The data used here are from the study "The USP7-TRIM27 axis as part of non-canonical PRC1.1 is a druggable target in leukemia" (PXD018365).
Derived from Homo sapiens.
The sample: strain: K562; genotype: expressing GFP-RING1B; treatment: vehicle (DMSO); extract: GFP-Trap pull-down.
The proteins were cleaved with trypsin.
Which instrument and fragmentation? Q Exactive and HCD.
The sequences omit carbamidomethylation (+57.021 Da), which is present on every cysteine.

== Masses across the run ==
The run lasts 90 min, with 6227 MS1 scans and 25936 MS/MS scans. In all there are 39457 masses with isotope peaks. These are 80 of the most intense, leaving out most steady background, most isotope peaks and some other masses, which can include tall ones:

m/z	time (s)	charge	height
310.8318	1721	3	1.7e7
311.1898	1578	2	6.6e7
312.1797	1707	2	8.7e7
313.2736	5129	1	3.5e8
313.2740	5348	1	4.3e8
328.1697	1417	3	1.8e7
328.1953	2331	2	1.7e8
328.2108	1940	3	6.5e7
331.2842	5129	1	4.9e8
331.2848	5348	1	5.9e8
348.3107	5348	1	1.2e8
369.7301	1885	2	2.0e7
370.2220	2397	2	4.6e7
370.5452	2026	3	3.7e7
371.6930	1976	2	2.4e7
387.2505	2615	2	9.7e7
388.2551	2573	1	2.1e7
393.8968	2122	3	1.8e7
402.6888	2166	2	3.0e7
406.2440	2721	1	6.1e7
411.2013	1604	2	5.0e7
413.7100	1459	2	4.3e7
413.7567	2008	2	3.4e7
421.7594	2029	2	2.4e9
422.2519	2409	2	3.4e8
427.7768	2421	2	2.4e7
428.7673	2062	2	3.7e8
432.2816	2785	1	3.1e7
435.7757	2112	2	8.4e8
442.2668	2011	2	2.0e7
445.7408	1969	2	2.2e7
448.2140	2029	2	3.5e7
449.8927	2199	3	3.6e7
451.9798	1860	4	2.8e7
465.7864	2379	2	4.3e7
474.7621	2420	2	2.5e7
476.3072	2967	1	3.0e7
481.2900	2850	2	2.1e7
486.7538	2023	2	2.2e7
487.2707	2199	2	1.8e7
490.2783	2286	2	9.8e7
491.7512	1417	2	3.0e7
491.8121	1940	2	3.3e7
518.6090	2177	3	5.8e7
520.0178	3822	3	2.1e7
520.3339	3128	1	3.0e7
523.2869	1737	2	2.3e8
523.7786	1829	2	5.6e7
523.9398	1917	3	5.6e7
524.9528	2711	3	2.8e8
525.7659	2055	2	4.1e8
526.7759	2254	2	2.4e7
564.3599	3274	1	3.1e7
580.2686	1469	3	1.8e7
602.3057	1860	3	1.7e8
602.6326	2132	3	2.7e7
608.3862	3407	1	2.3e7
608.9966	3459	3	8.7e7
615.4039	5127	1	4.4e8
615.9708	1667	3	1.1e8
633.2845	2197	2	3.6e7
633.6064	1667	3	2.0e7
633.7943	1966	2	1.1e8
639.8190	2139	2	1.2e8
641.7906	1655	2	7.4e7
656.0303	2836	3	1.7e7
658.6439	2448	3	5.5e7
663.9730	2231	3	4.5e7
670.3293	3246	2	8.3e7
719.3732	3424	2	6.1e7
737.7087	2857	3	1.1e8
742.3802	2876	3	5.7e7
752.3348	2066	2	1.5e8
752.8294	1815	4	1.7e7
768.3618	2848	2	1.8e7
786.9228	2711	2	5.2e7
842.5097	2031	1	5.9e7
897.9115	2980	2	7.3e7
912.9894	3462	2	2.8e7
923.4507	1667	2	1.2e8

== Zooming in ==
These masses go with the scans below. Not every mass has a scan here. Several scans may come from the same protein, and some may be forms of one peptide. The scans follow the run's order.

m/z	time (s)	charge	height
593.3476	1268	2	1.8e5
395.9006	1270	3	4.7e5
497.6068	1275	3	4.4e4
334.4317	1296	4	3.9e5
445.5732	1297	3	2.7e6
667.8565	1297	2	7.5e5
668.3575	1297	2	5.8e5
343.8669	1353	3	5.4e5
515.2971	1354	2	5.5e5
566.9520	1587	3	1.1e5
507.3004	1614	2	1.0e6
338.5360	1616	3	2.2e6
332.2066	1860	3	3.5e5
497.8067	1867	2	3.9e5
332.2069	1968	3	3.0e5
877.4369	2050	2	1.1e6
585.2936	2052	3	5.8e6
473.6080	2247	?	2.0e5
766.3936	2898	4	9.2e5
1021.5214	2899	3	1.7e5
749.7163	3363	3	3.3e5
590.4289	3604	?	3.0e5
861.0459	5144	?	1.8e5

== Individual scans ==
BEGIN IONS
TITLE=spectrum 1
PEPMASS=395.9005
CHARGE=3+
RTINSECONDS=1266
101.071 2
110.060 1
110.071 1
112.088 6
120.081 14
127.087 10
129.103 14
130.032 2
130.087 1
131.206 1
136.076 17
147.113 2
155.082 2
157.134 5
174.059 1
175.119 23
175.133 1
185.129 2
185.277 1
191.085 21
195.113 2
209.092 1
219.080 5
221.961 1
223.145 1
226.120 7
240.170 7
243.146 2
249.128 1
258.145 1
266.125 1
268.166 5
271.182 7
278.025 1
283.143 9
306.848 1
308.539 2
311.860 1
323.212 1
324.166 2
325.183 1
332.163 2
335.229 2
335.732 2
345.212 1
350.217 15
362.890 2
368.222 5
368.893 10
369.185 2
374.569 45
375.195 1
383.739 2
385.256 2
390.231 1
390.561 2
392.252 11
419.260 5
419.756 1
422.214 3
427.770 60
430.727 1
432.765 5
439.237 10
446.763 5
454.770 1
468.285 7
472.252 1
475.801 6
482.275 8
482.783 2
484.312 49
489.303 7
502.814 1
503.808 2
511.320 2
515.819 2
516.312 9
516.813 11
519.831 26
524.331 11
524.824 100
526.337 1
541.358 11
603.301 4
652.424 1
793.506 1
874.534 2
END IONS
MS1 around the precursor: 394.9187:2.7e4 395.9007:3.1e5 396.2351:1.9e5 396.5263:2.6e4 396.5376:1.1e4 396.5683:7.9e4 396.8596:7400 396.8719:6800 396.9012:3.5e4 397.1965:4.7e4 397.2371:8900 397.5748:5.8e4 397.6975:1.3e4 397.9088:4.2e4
Putative IDs:
1) M[Oxidation]ALANKPLRR 99%
Source protein: Lysine-specific demethylase 2B (KDM2B, Q8NHM5)
Assigned peaks: 112.088: immonium R-NH3; 155.082: b2-CH4SO; 175.119: y1; 191.085: a2; 219.080: b2; 268.166: b3-CH4SO; 271.182: y4^2; 323.212: y8^3; 332.163: b3; 335.229: y5^2; 374.569: parent-CH4SO^3; 383.739: y6-NH3^2; 392.252: y6^2; 419.260: y7-NH3^2; 427.770: y7^2; 475.801: y8-NH3^2; 484.312: y8^2; 511.320: y9-NH3^2; 519.831: y9^2; 524.331: y4-NH3; 541.358: y4; 652.424: y5-NH3

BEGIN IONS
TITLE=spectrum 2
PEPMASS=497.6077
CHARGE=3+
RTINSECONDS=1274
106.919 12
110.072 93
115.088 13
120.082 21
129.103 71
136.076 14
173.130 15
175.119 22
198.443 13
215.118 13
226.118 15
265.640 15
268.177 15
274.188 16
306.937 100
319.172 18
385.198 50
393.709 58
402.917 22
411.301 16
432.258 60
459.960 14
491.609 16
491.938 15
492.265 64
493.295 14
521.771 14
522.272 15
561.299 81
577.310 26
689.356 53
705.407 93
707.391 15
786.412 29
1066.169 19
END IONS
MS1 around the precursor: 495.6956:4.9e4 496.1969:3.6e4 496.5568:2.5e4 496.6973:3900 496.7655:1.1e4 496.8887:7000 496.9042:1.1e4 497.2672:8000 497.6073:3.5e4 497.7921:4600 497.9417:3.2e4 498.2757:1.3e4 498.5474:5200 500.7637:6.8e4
Putative IDs:
1) RKYEKPQELSGR 99%
Source protein: Lysine-specific demethylase 2B (KDM2B, Q8NHM5)
Assigned peaks: 136.076: immonium Y; 175.119: y1; 226.118: internal PQ; 268.177: b2-NH3; 319.172: y3; 385.198: y7-NH3^2; 393.709: y7^2; 432.258: y4; 491.609: parent-H2O^3; 491.938: parent-NH3^3; 521.771: b8-NH3^2; 522.272: y9^2; 561.299: y5; 577.310: b4; 689.356: y6; 705.407: b5; 786.412: y7

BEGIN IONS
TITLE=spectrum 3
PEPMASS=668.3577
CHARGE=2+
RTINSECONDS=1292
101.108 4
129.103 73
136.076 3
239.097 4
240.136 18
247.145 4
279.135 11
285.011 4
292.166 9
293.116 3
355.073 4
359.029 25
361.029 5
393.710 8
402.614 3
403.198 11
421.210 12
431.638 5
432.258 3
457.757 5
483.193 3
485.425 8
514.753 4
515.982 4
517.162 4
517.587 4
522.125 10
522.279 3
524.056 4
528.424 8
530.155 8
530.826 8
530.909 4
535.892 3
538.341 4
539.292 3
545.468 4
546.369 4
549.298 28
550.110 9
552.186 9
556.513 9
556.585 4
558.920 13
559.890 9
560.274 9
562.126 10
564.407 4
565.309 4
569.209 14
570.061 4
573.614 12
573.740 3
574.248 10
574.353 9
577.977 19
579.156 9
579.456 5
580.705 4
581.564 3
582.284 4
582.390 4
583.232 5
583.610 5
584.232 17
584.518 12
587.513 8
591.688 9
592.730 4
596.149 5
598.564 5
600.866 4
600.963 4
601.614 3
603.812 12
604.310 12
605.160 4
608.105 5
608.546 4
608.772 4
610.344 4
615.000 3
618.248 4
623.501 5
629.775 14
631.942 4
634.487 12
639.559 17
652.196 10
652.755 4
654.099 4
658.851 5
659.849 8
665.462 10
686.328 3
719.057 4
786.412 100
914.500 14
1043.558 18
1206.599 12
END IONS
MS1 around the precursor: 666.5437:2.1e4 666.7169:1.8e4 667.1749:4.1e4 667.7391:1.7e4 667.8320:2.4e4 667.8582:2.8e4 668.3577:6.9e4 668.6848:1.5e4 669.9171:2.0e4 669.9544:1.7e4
Putative IDs:
1) KYEKPQELSGR at M+1 99%
Source protein: Lysine-specific demethylase 2B (KDM2B, Q8NHM5)
Assigned peaks: 101.108: a1; 136.076: immonium Y; 292.166: b2; 393.710: y7^2; 403.198: b3-H2O; 421.210: b3; 432.258: y4; 457.757: y8^2; 522.279: y9^2; 549.298: b4; 603.812: y10^2; 604.310: y10^2 13C; 658.851: parent-H2O^2; 786.412: y7; 914.500: y8; 1043.558: y9

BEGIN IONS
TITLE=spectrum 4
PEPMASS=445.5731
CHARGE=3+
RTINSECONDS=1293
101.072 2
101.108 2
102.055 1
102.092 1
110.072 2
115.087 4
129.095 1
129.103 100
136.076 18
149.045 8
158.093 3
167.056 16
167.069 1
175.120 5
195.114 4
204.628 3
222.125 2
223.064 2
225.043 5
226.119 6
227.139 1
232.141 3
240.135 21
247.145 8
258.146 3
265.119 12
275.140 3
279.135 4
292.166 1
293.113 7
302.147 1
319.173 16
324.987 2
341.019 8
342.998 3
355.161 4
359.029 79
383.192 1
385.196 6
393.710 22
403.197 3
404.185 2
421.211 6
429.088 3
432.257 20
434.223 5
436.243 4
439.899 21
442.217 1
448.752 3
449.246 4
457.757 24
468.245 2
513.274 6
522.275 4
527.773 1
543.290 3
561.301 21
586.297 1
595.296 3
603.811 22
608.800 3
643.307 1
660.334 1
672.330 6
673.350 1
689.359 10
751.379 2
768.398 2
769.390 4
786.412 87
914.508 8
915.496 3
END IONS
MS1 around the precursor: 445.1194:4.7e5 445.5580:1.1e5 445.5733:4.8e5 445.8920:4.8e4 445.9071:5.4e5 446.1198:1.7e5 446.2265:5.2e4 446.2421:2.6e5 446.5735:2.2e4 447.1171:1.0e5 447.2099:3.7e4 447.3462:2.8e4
Against scan 2, the neutral mass is about 156.10 Da lighter. Shared peaks include that scan's y1, y3, y4, y5, y6, y7, y7^2 and y9^2. Moved by the same mass: that scan's b4 to 421.211 (b3 here).
Putative IDs:
1) KYEKPQELSGR 99%
Source protein: Lysine-specific demethylase 2B (KDM2B, Q8NHM5)
Assigned peaks: 101.072: immonium Q; 101.108: a1; 102.055: immonium E; 136.076: immonium Y; 158.093: y1-NH3; 175.120: y1; 226.119: internal PQ; 232.141: y2; 240.135: internal EK-H2O; 258.146: internal EK; 265.119: internal YE-CO; 275.140: b2-NH3; 292.166: b2; 293.113: internal YE; 302.147: y3-NH3; 319.173: y3; 355.161: internal PQE; 385.196: y7-NH3^2; 393.710: y7^2; 403.197: b3-H2O; 404.185: b3-NH3; 421.211: b3; 432.257: y4; 439.899: parent-NH3^3; 448.752: y8-H2O^2; 449.246: y8-NH3^2; 457.757: y8^2; 468.245: internal PQEL; 513.274: y9-H2O^2; 522.275: y9^2; 543.290: y5-H2O; 561.301: y5; 595.296: y10-NH3^2; 603.811: y10^2; 672.330: y6-NH3; 689.359: y6; 768.398: y7-H2O; 769.390: y7-NH3; 786.412: y7; 914.508: y8

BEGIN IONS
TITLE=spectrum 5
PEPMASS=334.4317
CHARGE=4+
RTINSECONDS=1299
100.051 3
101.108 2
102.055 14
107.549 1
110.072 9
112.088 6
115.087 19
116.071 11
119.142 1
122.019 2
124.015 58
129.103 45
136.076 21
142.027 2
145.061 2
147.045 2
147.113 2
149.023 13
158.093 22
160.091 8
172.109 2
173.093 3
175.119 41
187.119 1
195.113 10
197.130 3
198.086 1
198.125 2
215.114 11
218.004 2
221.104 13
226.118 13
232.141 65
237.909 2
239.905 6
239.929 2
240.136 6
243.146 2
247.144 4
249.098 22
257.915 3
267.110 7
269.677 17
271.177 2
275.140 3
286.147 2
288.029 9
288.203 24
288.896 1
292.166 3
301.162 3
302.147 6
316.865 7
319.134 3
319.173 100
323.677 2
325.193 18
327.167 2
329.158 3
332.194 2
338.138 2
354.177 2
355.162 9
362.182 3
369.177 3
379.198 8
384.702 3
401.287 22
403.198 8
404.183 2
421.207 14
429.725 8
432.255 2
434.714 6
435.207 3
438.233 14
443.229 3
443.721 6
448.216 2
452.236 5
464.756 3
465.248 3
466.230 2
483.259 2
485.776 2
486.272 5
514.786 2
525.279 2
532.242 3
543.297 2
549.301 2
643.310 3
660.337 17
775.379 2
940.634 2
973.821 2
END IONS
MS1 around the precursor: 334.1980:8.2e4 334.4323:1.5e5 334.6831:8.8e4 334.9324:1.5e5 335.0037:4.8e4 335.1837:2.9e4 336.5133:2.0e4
Same neutral mass as scan 4, at another charge and at about the same time. Shared peaks include that scan's b2, b3, y1, y2, y3 and y4.
Putative IDs:
1) KYEKPQELSGR 99%
Source protein: Lysine-specific demethylase 2B (KDM2B, Q8NHM5)
Assigned peaks: 101.108: a1; 102.055: immonium E; 112.088: immonium R-NH3; 136.076: immonium Y; 145.061: internal SG; 158.093: y1-NH3; 160.091: y3^2; 175.119: y1; 198.125: internal PQ-CO; 215.114: y2-NH3; 226.118: internal PQ; 232.141: y2; 275.140: b2-NH3; 292.166: b2; 301.162: y3-H2O; 302.147: y3-NH3; 319.173: y3; 323.677: b5^2; 355.162: internal PQE; 379.198: b6-NH3^2; 384.702: y7-H2O^2; 403.198: b3-H2O; 404.183: b3-NH3; 421.207: b3; 432.255: y4; 443.229: b7-H2O^2; 443.721: b7-NH3^2; 452.236: b7^2; 483.259: internal EKPQ; 543.297: y5-H2O; 549.301: b4

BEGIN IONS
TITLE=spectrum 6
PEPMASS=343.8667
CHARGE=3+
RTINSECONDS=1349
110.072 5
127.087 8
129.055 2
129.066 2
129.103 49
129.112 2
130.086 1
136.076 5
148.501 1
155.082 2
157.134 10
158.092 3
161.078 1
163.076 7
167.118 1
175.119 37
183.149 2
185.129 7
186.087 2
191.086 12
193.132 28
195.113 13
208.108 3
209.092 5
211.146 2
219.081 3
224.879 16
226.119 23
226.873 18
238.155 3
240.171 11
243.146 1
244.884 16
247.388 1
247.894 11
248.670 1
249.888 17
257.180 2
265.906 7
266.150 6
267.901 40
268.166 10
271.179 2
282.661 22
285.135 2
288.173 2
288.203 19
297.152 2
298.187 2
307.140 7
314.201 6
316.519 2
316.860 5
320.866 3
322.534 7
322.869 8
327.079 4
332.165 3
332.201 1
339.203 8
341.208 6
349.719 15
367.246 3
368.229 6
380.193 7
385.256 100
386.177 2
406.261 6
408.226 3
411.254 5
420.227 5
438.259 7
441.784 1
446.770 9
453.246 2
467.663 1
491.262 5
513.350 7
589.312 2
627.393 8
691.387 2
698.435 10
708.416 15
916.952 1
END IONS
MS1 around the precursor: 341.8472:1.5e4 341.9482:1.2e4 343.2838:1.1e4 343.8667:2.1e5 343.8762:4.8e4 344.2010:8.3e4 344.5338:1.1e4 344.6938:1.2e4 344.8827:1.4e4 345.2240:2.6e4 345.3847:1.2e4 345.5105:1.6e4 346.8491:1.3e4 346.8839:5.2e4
Compared with scan 1, this peptide measures about 156.10 Da lighter. The peaks in common include scan 1's b2, b3 and y1. Shifted by that mass, divided by the ion's charge: that scan's y4 to 385.256 (y3 here), y4^2 to 193.132 (y3^2 here), y5^2 to 257.180 (y4^2 here), y6^2 to 314.201 (y5^2 here), y7^2 to 349.719 (y6^2 here).
Putative IDs:
1) M[Oxidation]ALANKPLR 99%
Source protein: Lysine-specific demethylase 2B (KDM2B, Q8NHM5)
Assigned peaks: 129.112: immonium R; 155.082: b2-CH4SO; 158.092: y1-NH3; 175.119: y1; 191.086: a2; 193.132: y3^2; 219.081: b2; 248.670: y4-NH3^2; 257.180: y4^2; 268.166: b3-CH4SO; 271.179: y2-NH3; 288.203: y2; 314.201: y5^2; 322.534: parent-CH4SO^3; 322.869: parent-CH4SO^3 13C; 332.165: b3; 339.203: b4-CH4SO; 341.208: y6-NH3^2; 349.719: y6^2; 367.246: y3-H2O; 368.229: y3-NH3; 385.256: y3; 406.261: y7^2; 441.784: y8^2; 453.246: b5-CH4SO; 513.350: y4; 627.393: y5; 698.435: y6

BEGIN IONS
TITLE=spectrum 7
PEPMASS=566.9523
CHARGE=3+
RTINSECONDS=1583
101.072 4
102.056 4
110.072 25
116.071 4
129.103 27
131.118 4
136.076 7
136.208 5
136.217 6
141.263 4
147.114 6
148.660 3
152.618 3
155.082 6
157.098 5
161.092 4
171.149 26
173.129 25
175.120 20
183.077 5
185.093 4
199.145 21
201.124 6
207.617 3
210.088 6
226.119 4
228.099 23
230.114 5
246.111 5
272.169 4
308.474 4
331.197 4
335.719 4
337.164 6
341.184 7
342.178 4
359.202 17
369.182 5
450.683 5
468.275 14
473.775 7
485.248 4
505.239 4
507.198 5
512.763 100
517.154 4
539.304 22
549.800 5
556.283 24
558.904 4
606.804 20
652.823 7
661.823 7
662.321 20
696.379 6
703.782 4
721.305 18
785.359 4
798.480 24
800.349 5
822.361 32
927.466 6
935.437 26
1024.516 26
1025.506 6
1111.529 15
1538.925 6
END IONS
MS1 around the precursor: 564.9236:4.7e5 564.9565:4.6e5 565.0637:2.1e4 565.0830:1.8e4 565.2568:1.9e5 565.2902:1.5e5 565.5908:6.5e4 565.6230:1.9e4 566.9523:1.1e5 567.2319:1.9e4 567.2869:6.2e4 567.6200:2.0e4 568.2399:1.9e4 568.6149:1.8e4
Putative IDs:
1) ASSLQTSPGSSSHLSPR 99%
Source protein: Lysine-specific demethylase 2B (KDM2B, Q8NHM5)
Assigned peaks: 101.072: immonium Q; 110.072: immonium H; 155.082: internal PG; 157.098: internal SP-CO; 173.129: internal SL-CO; 175.120: y1; 185.093: internal SP; 201.124: internal SL; 228.099: b3-H2O; 230.114: internal QT; 246.111: b3; 272.169: y2; 341.184: b4-H2O; 342.178: y3-NH3; 359.202: y3; 512.763: y10^2; 556.283: y11^2; 606.804: y12^2; 661.823: b14-H2O^2; 662.321: b14-NH3^2; 696.379: y6; 927.466: y9; 1024.516: y10

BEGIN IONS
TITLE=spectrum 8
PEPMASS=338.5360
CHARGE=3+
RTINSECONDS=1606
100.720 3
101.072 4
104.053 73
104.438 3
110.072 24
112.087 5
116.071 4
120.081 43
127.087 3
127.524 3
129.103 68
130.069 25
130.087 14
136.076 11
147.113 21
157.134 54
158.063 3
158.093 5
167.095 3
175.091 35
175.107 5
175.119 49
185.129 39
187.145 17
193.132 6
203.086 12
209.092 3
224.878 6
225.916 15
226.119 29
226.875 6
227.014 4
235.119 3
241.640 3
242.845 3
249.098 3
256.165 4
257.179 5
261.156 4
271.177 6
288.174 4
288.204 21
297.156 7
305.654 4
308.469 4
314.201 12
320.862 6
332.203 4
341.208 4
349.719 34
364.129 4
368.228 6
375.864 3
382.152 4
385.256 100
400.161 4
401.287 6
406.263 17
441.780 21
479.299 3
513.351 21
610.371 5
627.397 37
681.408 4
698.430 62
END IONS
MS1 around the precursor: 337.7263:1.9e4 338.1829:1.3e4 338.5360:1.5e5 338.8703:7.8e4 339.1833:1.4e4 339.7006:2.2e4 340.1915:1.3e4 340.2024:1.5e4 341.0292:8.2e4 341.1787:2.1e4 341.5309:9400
Against scan 6, this peptide measures about 15.99 Da lighter. The peaks in common include that scan's y4, y4^2, y5, y5^2, y6, y6^2, y7^2 and y8^2. Shifted by that mass: scan 6's b2 to 203.086.
Putative IDs:
1) MALANKPLR 99%
Source protein: Lysine-specific demethylase 2B (KDM2B, Q8NHM5)
Assigned peaks: 104.053: immonium M; 112.087: immonium R-NH3; 157.134: internal AL-CO; 158.093: y1-NH3; 175.091: a2; 175.119: y1; 185.129: internal AL; 193.132: y3^2; 203.086: b2; 256.165: internal ALA; 257.179: y4^2; 271.177: y2-NH3; 288.174: a3; 288.204: y2; 314.201: y5^2; 341.208: y6-NH3^2; 349.719: y6^2; 368.228: y3-NH3; 385.256: y3; 406.263: y7^2; 441.780: y8^2; 513.351: y4; 610.371: y5-NH3; 627.397: y5; 681.408: y6-NH3; 698.430: y6

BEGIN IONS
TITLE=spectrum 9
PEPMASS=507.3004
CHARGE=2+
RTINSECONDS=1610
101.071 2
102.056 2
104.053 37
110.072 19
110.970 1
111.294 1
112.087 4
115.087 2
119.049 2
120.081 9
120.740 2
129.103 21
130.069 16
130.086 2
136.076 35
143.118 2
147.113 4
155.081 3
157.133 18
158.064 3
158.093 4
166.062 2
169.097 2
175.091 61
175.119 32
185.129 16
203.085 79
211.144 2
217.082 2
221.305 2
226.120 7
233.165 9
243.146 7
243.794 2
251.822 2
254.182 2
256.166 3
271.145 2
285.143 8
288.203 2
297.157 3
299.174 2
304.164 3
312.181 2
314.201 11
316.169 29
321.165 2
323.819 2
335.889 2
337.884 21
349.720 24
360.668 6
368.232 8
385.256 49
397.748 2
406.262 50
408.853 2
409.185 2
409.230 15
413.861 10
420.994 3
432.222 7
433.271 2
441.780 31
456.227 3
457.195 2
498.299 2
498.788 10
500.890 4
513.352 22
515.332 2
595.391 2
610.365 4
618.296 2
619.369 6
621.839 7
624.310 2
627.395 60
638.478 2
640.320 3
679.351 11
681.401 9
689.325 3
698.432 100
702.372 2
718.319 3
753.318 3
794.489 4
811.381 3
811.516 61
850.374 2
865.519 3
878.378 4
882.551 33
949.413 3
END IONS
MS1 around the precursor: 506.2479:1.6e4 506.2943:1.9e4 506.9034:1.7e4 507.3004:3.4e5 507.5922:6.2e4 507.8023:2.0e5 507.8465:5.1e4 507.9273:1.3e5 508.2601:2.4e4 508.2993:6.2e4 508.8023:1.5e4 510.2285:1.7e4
Same neutral mass as scan 8, at another charge and at about the same time. Recurring here: that scan's y3, y4, y5, y5^2, y6, y6^2, y7^2 and y8^2.
Putative IDs:
1) MALANKPLR 99%
Source protein: Lysine-specific demethylase 2B (KDM2B, Q8NHM5)
Assigned peaks: 104.053: immonium M; 112.087: immonium R-NH3; 157.133: internal AL-CO; 158.093: y1-NH3; 175.091: a2; 175.119: y1; 185.129: internal AL; 203.085: b2; 211.144: internal PL; 243.146: internal NK; 256.166: internal ALA; 288.203: y2; 299.174: internal LAN; 314.201: y5^2; 316.169: b3; 349.720: y6^2; 368.232: y3-NH3; 385.256: y3; 397.748: y7-NH3^2; 406.262: y7^2; 433.271: y8-NH3^2; 441.780: y8^2; 498.299: parent-H2O^2; 498.788: parent-NH3^2; 513.352: y4; 610.365: y5-NH3; 627.395: y5; 681.401: y6-NH3; 698.432: y6; 794.489: y7-NH3; 811.516: y7; 865.519: y8-NH3; 882.551: y8

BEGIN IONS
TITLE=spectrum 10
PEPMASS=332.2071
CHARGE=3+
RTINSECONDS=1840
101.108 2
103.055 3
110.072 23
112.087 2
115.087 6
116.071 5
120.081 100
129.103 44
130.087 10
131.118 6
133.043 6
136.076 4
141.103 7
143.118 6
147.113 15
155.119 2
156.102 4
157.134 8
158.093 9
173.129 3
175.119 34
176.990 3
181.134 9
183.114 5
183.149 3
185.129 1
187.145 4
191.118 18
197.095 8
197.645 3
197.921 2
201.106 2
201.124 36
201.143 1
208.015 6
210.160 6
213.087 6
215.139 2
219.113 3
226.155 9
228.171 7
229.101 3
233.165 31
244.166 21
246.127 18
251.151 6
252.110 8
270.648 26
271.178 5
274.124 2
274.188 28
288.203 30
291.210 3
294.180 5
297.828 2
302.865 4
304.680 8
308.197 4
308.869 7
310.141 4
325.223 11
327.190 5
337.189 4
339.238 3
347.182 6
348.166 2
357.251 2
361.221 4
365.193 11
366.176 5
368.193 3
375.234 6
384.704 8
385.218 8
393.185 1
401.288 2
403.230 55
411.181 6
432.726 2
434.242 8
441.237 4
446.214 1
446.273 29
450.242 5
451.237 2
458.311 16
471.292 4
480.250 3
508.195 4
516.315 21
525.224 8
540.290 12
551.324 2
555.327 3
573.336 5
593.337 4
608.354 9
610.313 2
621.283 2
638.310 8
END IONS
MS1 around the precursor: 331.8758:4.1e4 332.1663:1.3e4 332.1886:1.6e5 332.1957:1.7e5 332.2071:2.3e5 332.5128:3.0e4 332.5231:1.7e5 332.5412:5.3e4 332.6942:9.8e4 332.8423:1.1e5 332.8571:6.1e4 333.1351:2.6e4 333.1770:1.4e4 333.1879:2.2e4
Putative IDs:
1) KVPPDGLLR 90%
Source protein: Lysine-specific demethylase 2B (KDM2B, Q8NHM5)
Assigned peaks: 101.108: a1; 112.087: immonium R-NH3; 158.093: y1-NH3; 175.119: y1; 210.160: b2-H2O; 228.171: b2; 271.178: y2-NH3; 288.203: y2; 308.197: b3-NH3; 325.223: b3; 401.288: y3; 458.311: y4; 555.327: y5-H2O; 573.336: y5

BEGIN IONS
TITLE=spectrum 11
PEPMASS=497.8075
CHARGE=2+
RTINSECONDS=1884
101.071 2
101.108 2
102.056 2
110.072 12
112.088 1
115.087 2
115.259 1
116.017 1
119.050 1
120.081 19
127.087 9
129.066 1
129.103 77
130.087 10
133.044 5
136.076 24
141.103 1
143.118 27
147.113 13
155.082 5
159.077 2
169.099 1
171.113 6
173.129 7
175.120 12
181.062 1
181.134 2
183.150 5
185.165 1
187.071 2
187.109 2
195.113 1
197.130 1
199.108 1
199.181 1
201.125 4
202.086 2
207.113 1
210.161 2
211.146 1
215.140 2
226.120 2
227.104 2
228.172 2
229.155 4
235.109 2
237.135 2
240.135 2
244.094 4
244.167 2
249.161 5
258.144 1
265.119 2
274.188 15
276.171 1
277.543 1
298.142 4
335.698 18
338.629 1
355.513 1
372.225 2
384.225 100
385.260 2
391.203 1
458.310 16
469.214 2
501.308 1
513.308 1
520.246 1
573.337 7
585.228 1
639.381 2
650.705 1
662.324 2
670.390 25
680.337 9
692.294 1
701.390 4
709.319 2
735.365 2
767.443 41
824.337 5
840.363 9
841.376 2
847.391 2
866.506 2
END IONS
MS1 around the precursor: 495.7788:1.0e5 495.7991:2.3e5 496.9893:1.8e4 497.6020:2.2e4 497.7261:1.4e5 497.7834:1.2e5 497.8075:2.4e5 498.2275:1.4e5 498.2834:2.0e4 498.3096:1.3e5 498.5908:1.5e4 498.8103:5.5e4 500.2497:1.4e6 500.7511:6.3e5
Same neutral mass as scan 10, in a different charge state. Recurring here: that scan's b2, y1, y4 and y5.
Putative IDs:
1) KVPPDGLLR 99%
Source protein: Lysine-specific demethylase 2B (KDM2B, Q8NHM5)
Assigned peaks: 101.108: a1; 112.088: immonium R-NH3; 175.120: y1; 210.161: b2-H2O; 211.146: b2-NH3; 228.172: b2; 335.698: y6^2; 384.225: y7^2; 458.310: y4; 573.337: y5; 670.390: y6; 767.443: y7; 866.506: y8

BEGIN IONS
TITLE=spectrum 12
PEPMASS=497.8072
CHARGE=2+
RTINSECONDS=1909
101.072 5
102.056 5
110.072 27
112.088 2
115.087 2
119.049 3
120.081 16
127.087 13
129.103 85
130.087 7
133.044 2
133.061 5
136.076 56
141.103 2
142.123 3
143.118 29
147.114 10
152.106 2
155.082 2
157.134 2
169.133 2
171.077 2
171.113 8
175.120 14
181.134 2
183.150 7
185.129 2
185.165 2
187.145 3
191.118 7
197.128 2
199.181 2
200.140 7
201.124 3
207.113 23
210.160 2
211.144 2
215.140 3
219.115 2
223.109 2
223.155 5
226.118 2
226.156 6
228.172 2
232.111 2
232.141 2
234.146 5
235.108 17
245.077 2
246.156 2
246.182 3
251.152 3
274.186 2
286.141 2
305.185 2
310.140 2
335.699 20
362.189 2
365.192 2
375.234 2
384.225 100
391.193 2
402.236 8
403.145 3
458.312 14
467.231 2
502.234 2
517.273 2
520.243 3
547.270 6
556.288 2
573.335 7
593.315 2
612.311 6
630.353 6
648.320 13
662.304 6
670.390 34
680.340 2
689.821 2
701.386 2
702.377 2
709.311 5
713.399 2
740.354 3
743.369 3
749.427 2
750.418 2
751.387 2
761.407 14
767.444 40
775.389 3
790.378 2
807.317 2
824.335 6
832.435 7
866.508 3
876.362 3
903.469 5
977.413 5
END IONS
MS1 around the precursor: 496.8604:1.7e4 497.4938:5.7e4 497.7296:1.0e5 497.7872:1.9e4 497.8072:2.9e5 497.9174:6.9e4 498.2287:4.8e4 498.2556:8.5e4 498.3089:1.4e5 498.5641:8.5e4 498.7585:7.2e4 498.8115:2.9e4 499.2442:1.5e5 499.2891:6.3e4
Same neutral mass as scan 10, in a different charge state. The peaks in common include that scan's b2, y1, y4 and y5.
Putative IDs:
1) KVPPDGLLR 99%
Source protein: Lysine-specific demethylase 2B (KDM2B, Q8NHM5)
Assigned peaks: 112.088: immonium R-NH3; 175.120: y1; 210.160: b2-H2O; 211.144: b2-NH3; 228.172: b2; 286.141: internal DGL; 310.140: internal PPD; 335.699: y6^2; 384.225: y7^2; 402.236: b8-NH3^2; 458.312: y4; 573.335: y5; 670.390: y6; 749.427: y7-H2O; 750.418: y7-NH3; 767.444: y7; 866.508: y8

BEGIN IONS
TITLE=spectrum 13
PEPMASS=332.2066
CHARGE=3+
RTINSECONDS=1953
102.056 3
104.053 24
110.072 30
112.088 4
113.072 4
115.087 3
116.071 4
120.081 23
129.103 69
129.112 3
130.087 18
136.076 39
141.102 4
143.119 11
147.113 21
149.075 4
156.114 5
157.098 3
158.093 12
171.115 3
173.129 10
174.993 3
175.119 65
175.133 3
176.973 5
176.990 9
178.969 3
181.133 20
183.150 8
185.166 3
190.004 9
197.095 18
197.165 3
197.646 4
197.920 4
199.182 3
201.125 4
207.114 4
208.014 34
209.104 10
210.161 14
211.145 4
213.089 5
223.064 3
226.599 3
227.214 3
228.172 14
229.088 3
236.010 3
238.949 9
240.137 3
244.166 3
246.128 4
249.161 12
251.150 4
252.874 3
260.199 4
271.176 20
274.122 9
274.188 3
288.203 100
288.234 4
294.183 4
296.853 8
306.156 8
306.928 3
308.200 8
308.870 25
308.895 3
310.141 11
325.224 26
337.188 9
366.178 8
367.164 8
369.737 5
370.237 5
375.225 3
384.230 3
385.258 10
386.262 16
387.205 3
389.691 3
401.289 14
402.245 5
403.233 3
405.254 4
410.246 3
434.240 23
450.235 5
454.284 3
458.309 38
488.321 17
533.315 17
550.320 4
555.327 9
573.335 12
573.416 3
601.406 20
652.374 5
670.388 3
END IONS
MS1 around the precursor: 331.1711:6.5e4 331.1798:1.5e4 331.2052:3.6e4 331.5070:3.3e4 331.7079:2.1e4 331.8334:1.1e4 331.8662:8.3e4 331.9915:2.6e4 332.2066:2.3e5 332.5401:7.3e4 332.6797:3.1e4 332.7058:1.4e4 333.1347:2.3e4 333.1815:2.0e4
Same precursor as scan 10, but 2 min later. The peaks in common include scan 10's b2, b3, y1, y2, y3, y4 and y5.
Putative IDs:
1) KVPPDGLLR 99%
Source protein: Lysine-specific demethylase 2B (KDM2B, Q8NHM5)
Assigned peaks: 112.088: immonium R-NH3; 129.112: immonium R; 158.093: y1-NH3; 175.119: y1; 210.161: b2-H2O; 211.145: b2-NH3; 228.172: b2; 271.176: y2-NH3; 288.203: y2; 294.183: internal VPP; 308.200: b3-NH3; 310.141: internal PPD; 325.224: b3; 367.164: internal PPDG; 375.225: y7-H2O^2; 384.230: y7^2; 401.289: y3; 405.254: b4-NH3; 458.309: y4; 555.327: y5-H2O; 573.335: y5; 652.374: y6-H2O; 670.388: y6

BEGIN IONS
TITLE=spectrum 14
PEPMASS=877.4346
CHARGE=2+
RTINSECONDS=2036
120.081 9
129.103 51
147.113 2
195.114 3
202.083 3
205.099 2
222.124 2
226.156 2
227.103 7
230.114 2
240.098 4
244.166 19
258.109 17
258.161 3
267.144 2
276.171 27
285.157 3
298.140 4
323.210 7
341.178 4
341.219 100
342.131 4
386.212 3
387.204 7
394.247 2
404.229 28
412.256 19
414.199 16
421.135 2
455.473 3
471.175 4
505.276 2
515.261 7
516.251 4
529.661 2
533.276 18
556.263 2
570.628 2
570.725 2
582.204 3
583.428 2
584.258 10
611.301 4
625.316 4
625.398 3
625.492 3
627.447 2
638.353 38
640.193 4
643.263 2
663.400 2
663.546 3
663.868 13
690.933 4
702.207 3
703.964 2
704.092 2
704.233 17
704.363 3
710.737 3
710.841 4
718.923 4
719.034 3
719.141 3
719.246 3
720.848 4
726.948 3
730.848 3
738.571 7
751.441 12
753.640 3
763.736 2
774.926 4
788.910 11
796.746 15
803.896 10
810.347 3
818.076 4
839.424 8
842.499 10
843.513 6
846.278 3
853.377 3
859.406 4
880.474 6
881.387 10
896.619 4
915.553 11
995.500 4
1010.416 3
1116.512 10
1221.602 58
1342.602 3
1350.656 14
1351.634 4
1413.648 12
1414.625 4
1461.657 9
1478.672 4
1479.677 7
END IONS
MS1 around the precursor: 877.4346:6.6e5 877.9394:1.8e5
Putative IDs:
1) FKQEPEDELPEAPPK 99%
Source protein: Lysine-specific demethylase 2B (KDM2B, Q8NHM5)
Assigned peaks: 120.081: immonium F; 129.103: y1-H2O; 147.113: y1; 195.114: internal PP; 226.156: y2-H2O; 227.103: internal EP; 230.114: internal QE-CO; 240.098: internal QE-H2O; 244.166: y2; 258.109: internal QE; 258.161: b2-H2O; 276.171: b2; 298.140: internal PEA; 323.210: y3-H2O; 341.219: y3; 342.131: internal PED; 386.212: b3-H2O; 387.204: b3-NH3; 394.247: y4-H2O; 404.229: b3; 412.256: y4; 471.175: internal EPED; 505.276: a4; 515.261: b4-H2O; 516.251: b4-NH3; 533.276: b4; 584.258: internal PEDEL; 611.301: y11^2; 638.353: y6; 730.848: y13-H2O^2; 751.441: y7; 803.896: y14^2; 880.474: y8; 995.500: y9; 1116.512: b9; 1221.602: y11; 1342.602: b11; 1350.656: y12; 1413.648: b12; 1461.657: y13-NH3; 1478.672: y13; 1479.677: y13 13C

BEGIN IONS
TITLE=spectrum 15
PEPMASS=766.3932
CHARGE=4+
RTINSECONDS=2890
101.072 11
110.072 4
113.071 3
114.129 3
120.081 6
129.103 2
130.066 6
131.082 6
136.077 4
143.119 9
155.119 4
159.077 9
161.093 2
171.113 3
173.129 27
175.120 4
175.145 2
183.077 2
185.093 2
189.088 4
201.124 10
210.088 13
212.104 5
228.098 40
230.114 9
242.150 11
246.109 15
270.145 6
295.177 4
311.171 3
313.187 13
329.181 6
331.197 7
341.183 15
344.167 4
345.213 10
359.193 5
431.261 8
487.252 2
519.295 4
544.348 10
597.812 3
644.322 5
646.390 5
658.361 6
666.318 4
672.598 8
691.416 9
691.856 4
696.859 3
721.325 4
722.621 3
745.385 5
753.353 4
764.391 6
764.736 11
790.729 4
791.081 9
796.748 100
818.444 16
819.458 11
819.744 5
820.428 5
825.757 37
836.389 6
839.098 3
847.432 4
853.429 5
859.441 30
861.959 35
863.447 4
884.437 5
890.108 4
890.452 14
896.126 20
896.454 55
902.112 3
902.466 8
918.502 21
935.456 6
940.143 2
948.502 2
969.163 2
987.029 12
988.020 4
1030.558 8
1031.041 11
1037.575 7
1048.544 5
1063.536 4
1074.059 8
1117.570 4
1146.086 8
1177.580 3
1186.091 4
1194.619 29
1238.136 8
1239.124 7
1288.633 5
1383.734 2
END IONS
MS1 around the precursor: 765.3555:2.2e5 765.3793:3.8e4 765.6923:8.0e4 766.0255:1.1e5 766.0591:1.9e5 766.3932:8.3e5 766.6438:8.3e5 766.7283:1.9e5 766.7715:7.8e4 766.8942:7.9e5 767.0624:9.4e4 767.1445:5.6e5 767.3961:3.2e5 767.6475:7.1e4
Compared with scan 7, this peptide measures about 1363.71 Da heavier. Recurring here: scan 7's b3 and y1. Moved by the same mass, divided by the ion's charge: scan 7's y10^2 to 1194.619 (y22^2 here), y11^2 to 1238.136 (y23^2 here).
Putative IDs:
1) ASSLQTSPGSSSHLSPRPPLGSSLSPWWR 99%
Source protein: Lysine-specific demethylase 2B (KDM2B, Q8NHM5)
Assigned peaks: 101.072: immonium Q; 110.072: immonium H; 131.082: a2; 143.119: internal LG-CO; 159.077: b2; 161.093: internal TS-CO; 171.113: internal LG; 173.129: internal SL-CO; 175.120: y1; 185.093: internal SP; 189.088: internal TS; 201.124: internal SL; 212.104: internal QT-H2O; 228.098: b3-H2O; 230.114: internal QT; 242.150: internal LQ; 246.109: b3; 311.171: internal SLQ-H2O; 329.181: internal SLQ; 331.197: a4; 341.183: b4-H2O; 344.167: y2-NH3; 359.193: b4; 487.252: b5; 644.322: y4; 658.361: y17^3; 691.856: y12^2; 745.385: y20^3; 764.391: y21^3; 796.748: y22^3; 818.444: y14^2; 825.757: y23^3; 859.441: y24^3; 861.959: y15^2; 902.112: y25^3; 918.502: y16^2; 987.029: y17^2; 1030.558: y18^2; 1074.059: y19^2; 1117.570: y20^2; 1146.086: y21^2; 1186.091: y22-NH3^2; 1194.619: y22^2; 1238.136: y23^2

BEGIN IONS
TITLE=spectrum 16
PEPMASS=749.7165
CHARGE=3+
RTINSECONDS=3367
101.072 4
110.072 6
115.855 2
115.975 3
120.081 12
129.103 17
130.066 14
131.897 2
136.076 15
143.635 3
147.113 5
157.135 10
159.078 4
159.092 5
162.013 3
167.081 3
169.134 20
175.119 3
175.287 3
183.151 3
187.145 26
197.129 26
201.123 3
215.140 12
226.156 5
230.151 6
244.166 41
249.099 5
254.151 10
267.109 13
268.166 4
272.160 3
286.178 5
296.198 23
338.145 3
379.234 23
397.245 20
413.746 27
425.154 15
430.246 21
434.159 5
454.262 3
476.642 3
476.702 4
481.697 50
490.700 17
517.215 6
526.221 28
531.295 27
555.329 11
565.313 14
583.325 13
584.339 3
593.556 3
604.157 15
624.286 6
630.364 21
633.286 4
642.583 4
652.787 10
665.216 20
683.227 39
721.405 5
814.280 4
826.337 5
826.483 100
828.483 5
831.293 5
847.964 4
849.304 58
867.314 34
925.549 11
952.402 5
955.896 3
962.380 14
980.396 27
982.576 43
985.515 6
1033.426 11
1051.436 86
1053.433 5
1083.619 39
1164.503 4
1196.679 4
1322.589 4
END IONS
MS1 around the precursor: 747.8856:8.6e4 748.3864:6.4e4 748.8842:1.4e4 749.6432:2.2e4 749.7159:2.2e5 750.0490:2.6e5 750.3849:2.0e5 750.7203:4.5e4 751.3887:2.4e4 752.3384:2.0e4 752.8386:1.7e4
Putative IDs:
1) EHADDDPSLAITGVPVVTWPK 99%
Source protein: Lysine-specific demethylase 2B (KDM2B, Q8NHM5)
Assigned peaks: 110.072: immonium H; 129.103: y1-H2O; 147.113: y1; 159.078: internal TG; 159.092: immonium W; 169.134: internal VP-CO; 187.145: internal IT-CO; 197.129: internal VP; 201.123: internal SL; 215.140: internal IT; 226.156: y2-H2O; 244.166: y2; 249.099: b2-H2O; 254.151: internal GVP; 267.109: b2; 268.166: internal AIT-H2O; 272.160: internal SLA; 286.178: internal AIT; 296.198: internal VPV; 338.145: b3; 397.245: internal PVVT; 413.746: y7^2; 425.154: b8-H2O^2; 430.246: y3; 434.159: b8^2; 481.697: b9-H2O^2; 490.700: b9^2; 517.215: b10-H2O^2; 526.221: b10^2; 531.295: y4; 583.325: internal PVVTW; 624.286: b12-H2O^2; 630.364: y5; 633.286: b12^2; 652.787: b13-H2O^2; 665.216: b6-H2O; 683.227: b6; 826.483: y7; 849.304: b8-H2O; 867.314: b8; 925.549: y8; 952.402: a9; 962.380: b9-H2O; 980.396: b9; 982.576: y9; 1033.426: b10-H2O; 1051.436: b10; 1083.619: y10; 1322.589: b13

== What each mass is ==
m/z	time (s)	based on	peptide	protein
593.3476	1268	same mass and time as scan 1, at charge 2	M[Oxidation]ALANKPLRR	KDM2B
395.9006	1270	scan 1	M[Oxidation]ALANKPLRR	KDM2B
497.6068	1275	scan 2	RKYEKPQELSGR	KDM2B
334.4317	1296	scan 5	KYEKPQELSGR	KDM2B
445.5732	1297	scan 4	KYEKPQELSGR	KDM2B
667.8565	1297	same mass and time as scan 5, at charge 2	KYEKPQELSGR	KDM2B
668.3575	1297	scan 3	KYEKPQELSGR at M+1	KDM2B
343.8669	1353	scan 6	M[Oxidation]ALANKPLR	KDM2B
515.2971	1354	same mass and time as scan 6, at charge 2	M[Oxidation]ALANKPLR	KDM2B
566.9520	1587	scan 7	ASSLQTSPGSSSHLSPR	KDM2B
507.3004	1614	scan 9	MALANKPLR	KDM2B
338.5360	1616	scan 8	MALANKPLR	KDM2B
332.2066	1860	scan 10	KVPPDGLLR	KDM2B
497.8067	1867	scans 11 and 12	KVPPDGLLR	KDM2B
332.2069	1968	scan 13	KVPPDGLLR	KDM2B
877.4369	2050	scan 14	FKQEPEDELPEAPPK	KDM2B
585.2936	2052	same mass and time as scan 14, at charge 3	FKQEPEDELPEAPPK	KDM2B
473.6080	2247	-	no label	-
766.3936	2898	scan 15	ASSLQTSPGSSSHLSPRPPLGSSLSPWWR	KDM2B
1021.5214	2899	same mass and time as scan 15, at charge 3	ASSLQTSPGSSSHLSPRPPLGSSLSPWWR	KDM2B
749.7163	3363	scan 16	EHADDDPSLAITGVPVVTWPK	KDM2B
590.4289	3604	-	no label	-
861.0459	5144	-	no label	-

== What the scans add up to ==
- Scans 1, 2, 3, 4, 5, 6, 7, 8, 9, 10, 11, 12, 13, 14, 15 and 16: 9 peptides of Lysine-specific demethylase 2B (KDM2B, Q8NHM5). These scans cover residues 554-574, 784-792, 804-815, 818-846 and 879-903 of its 1336 residues.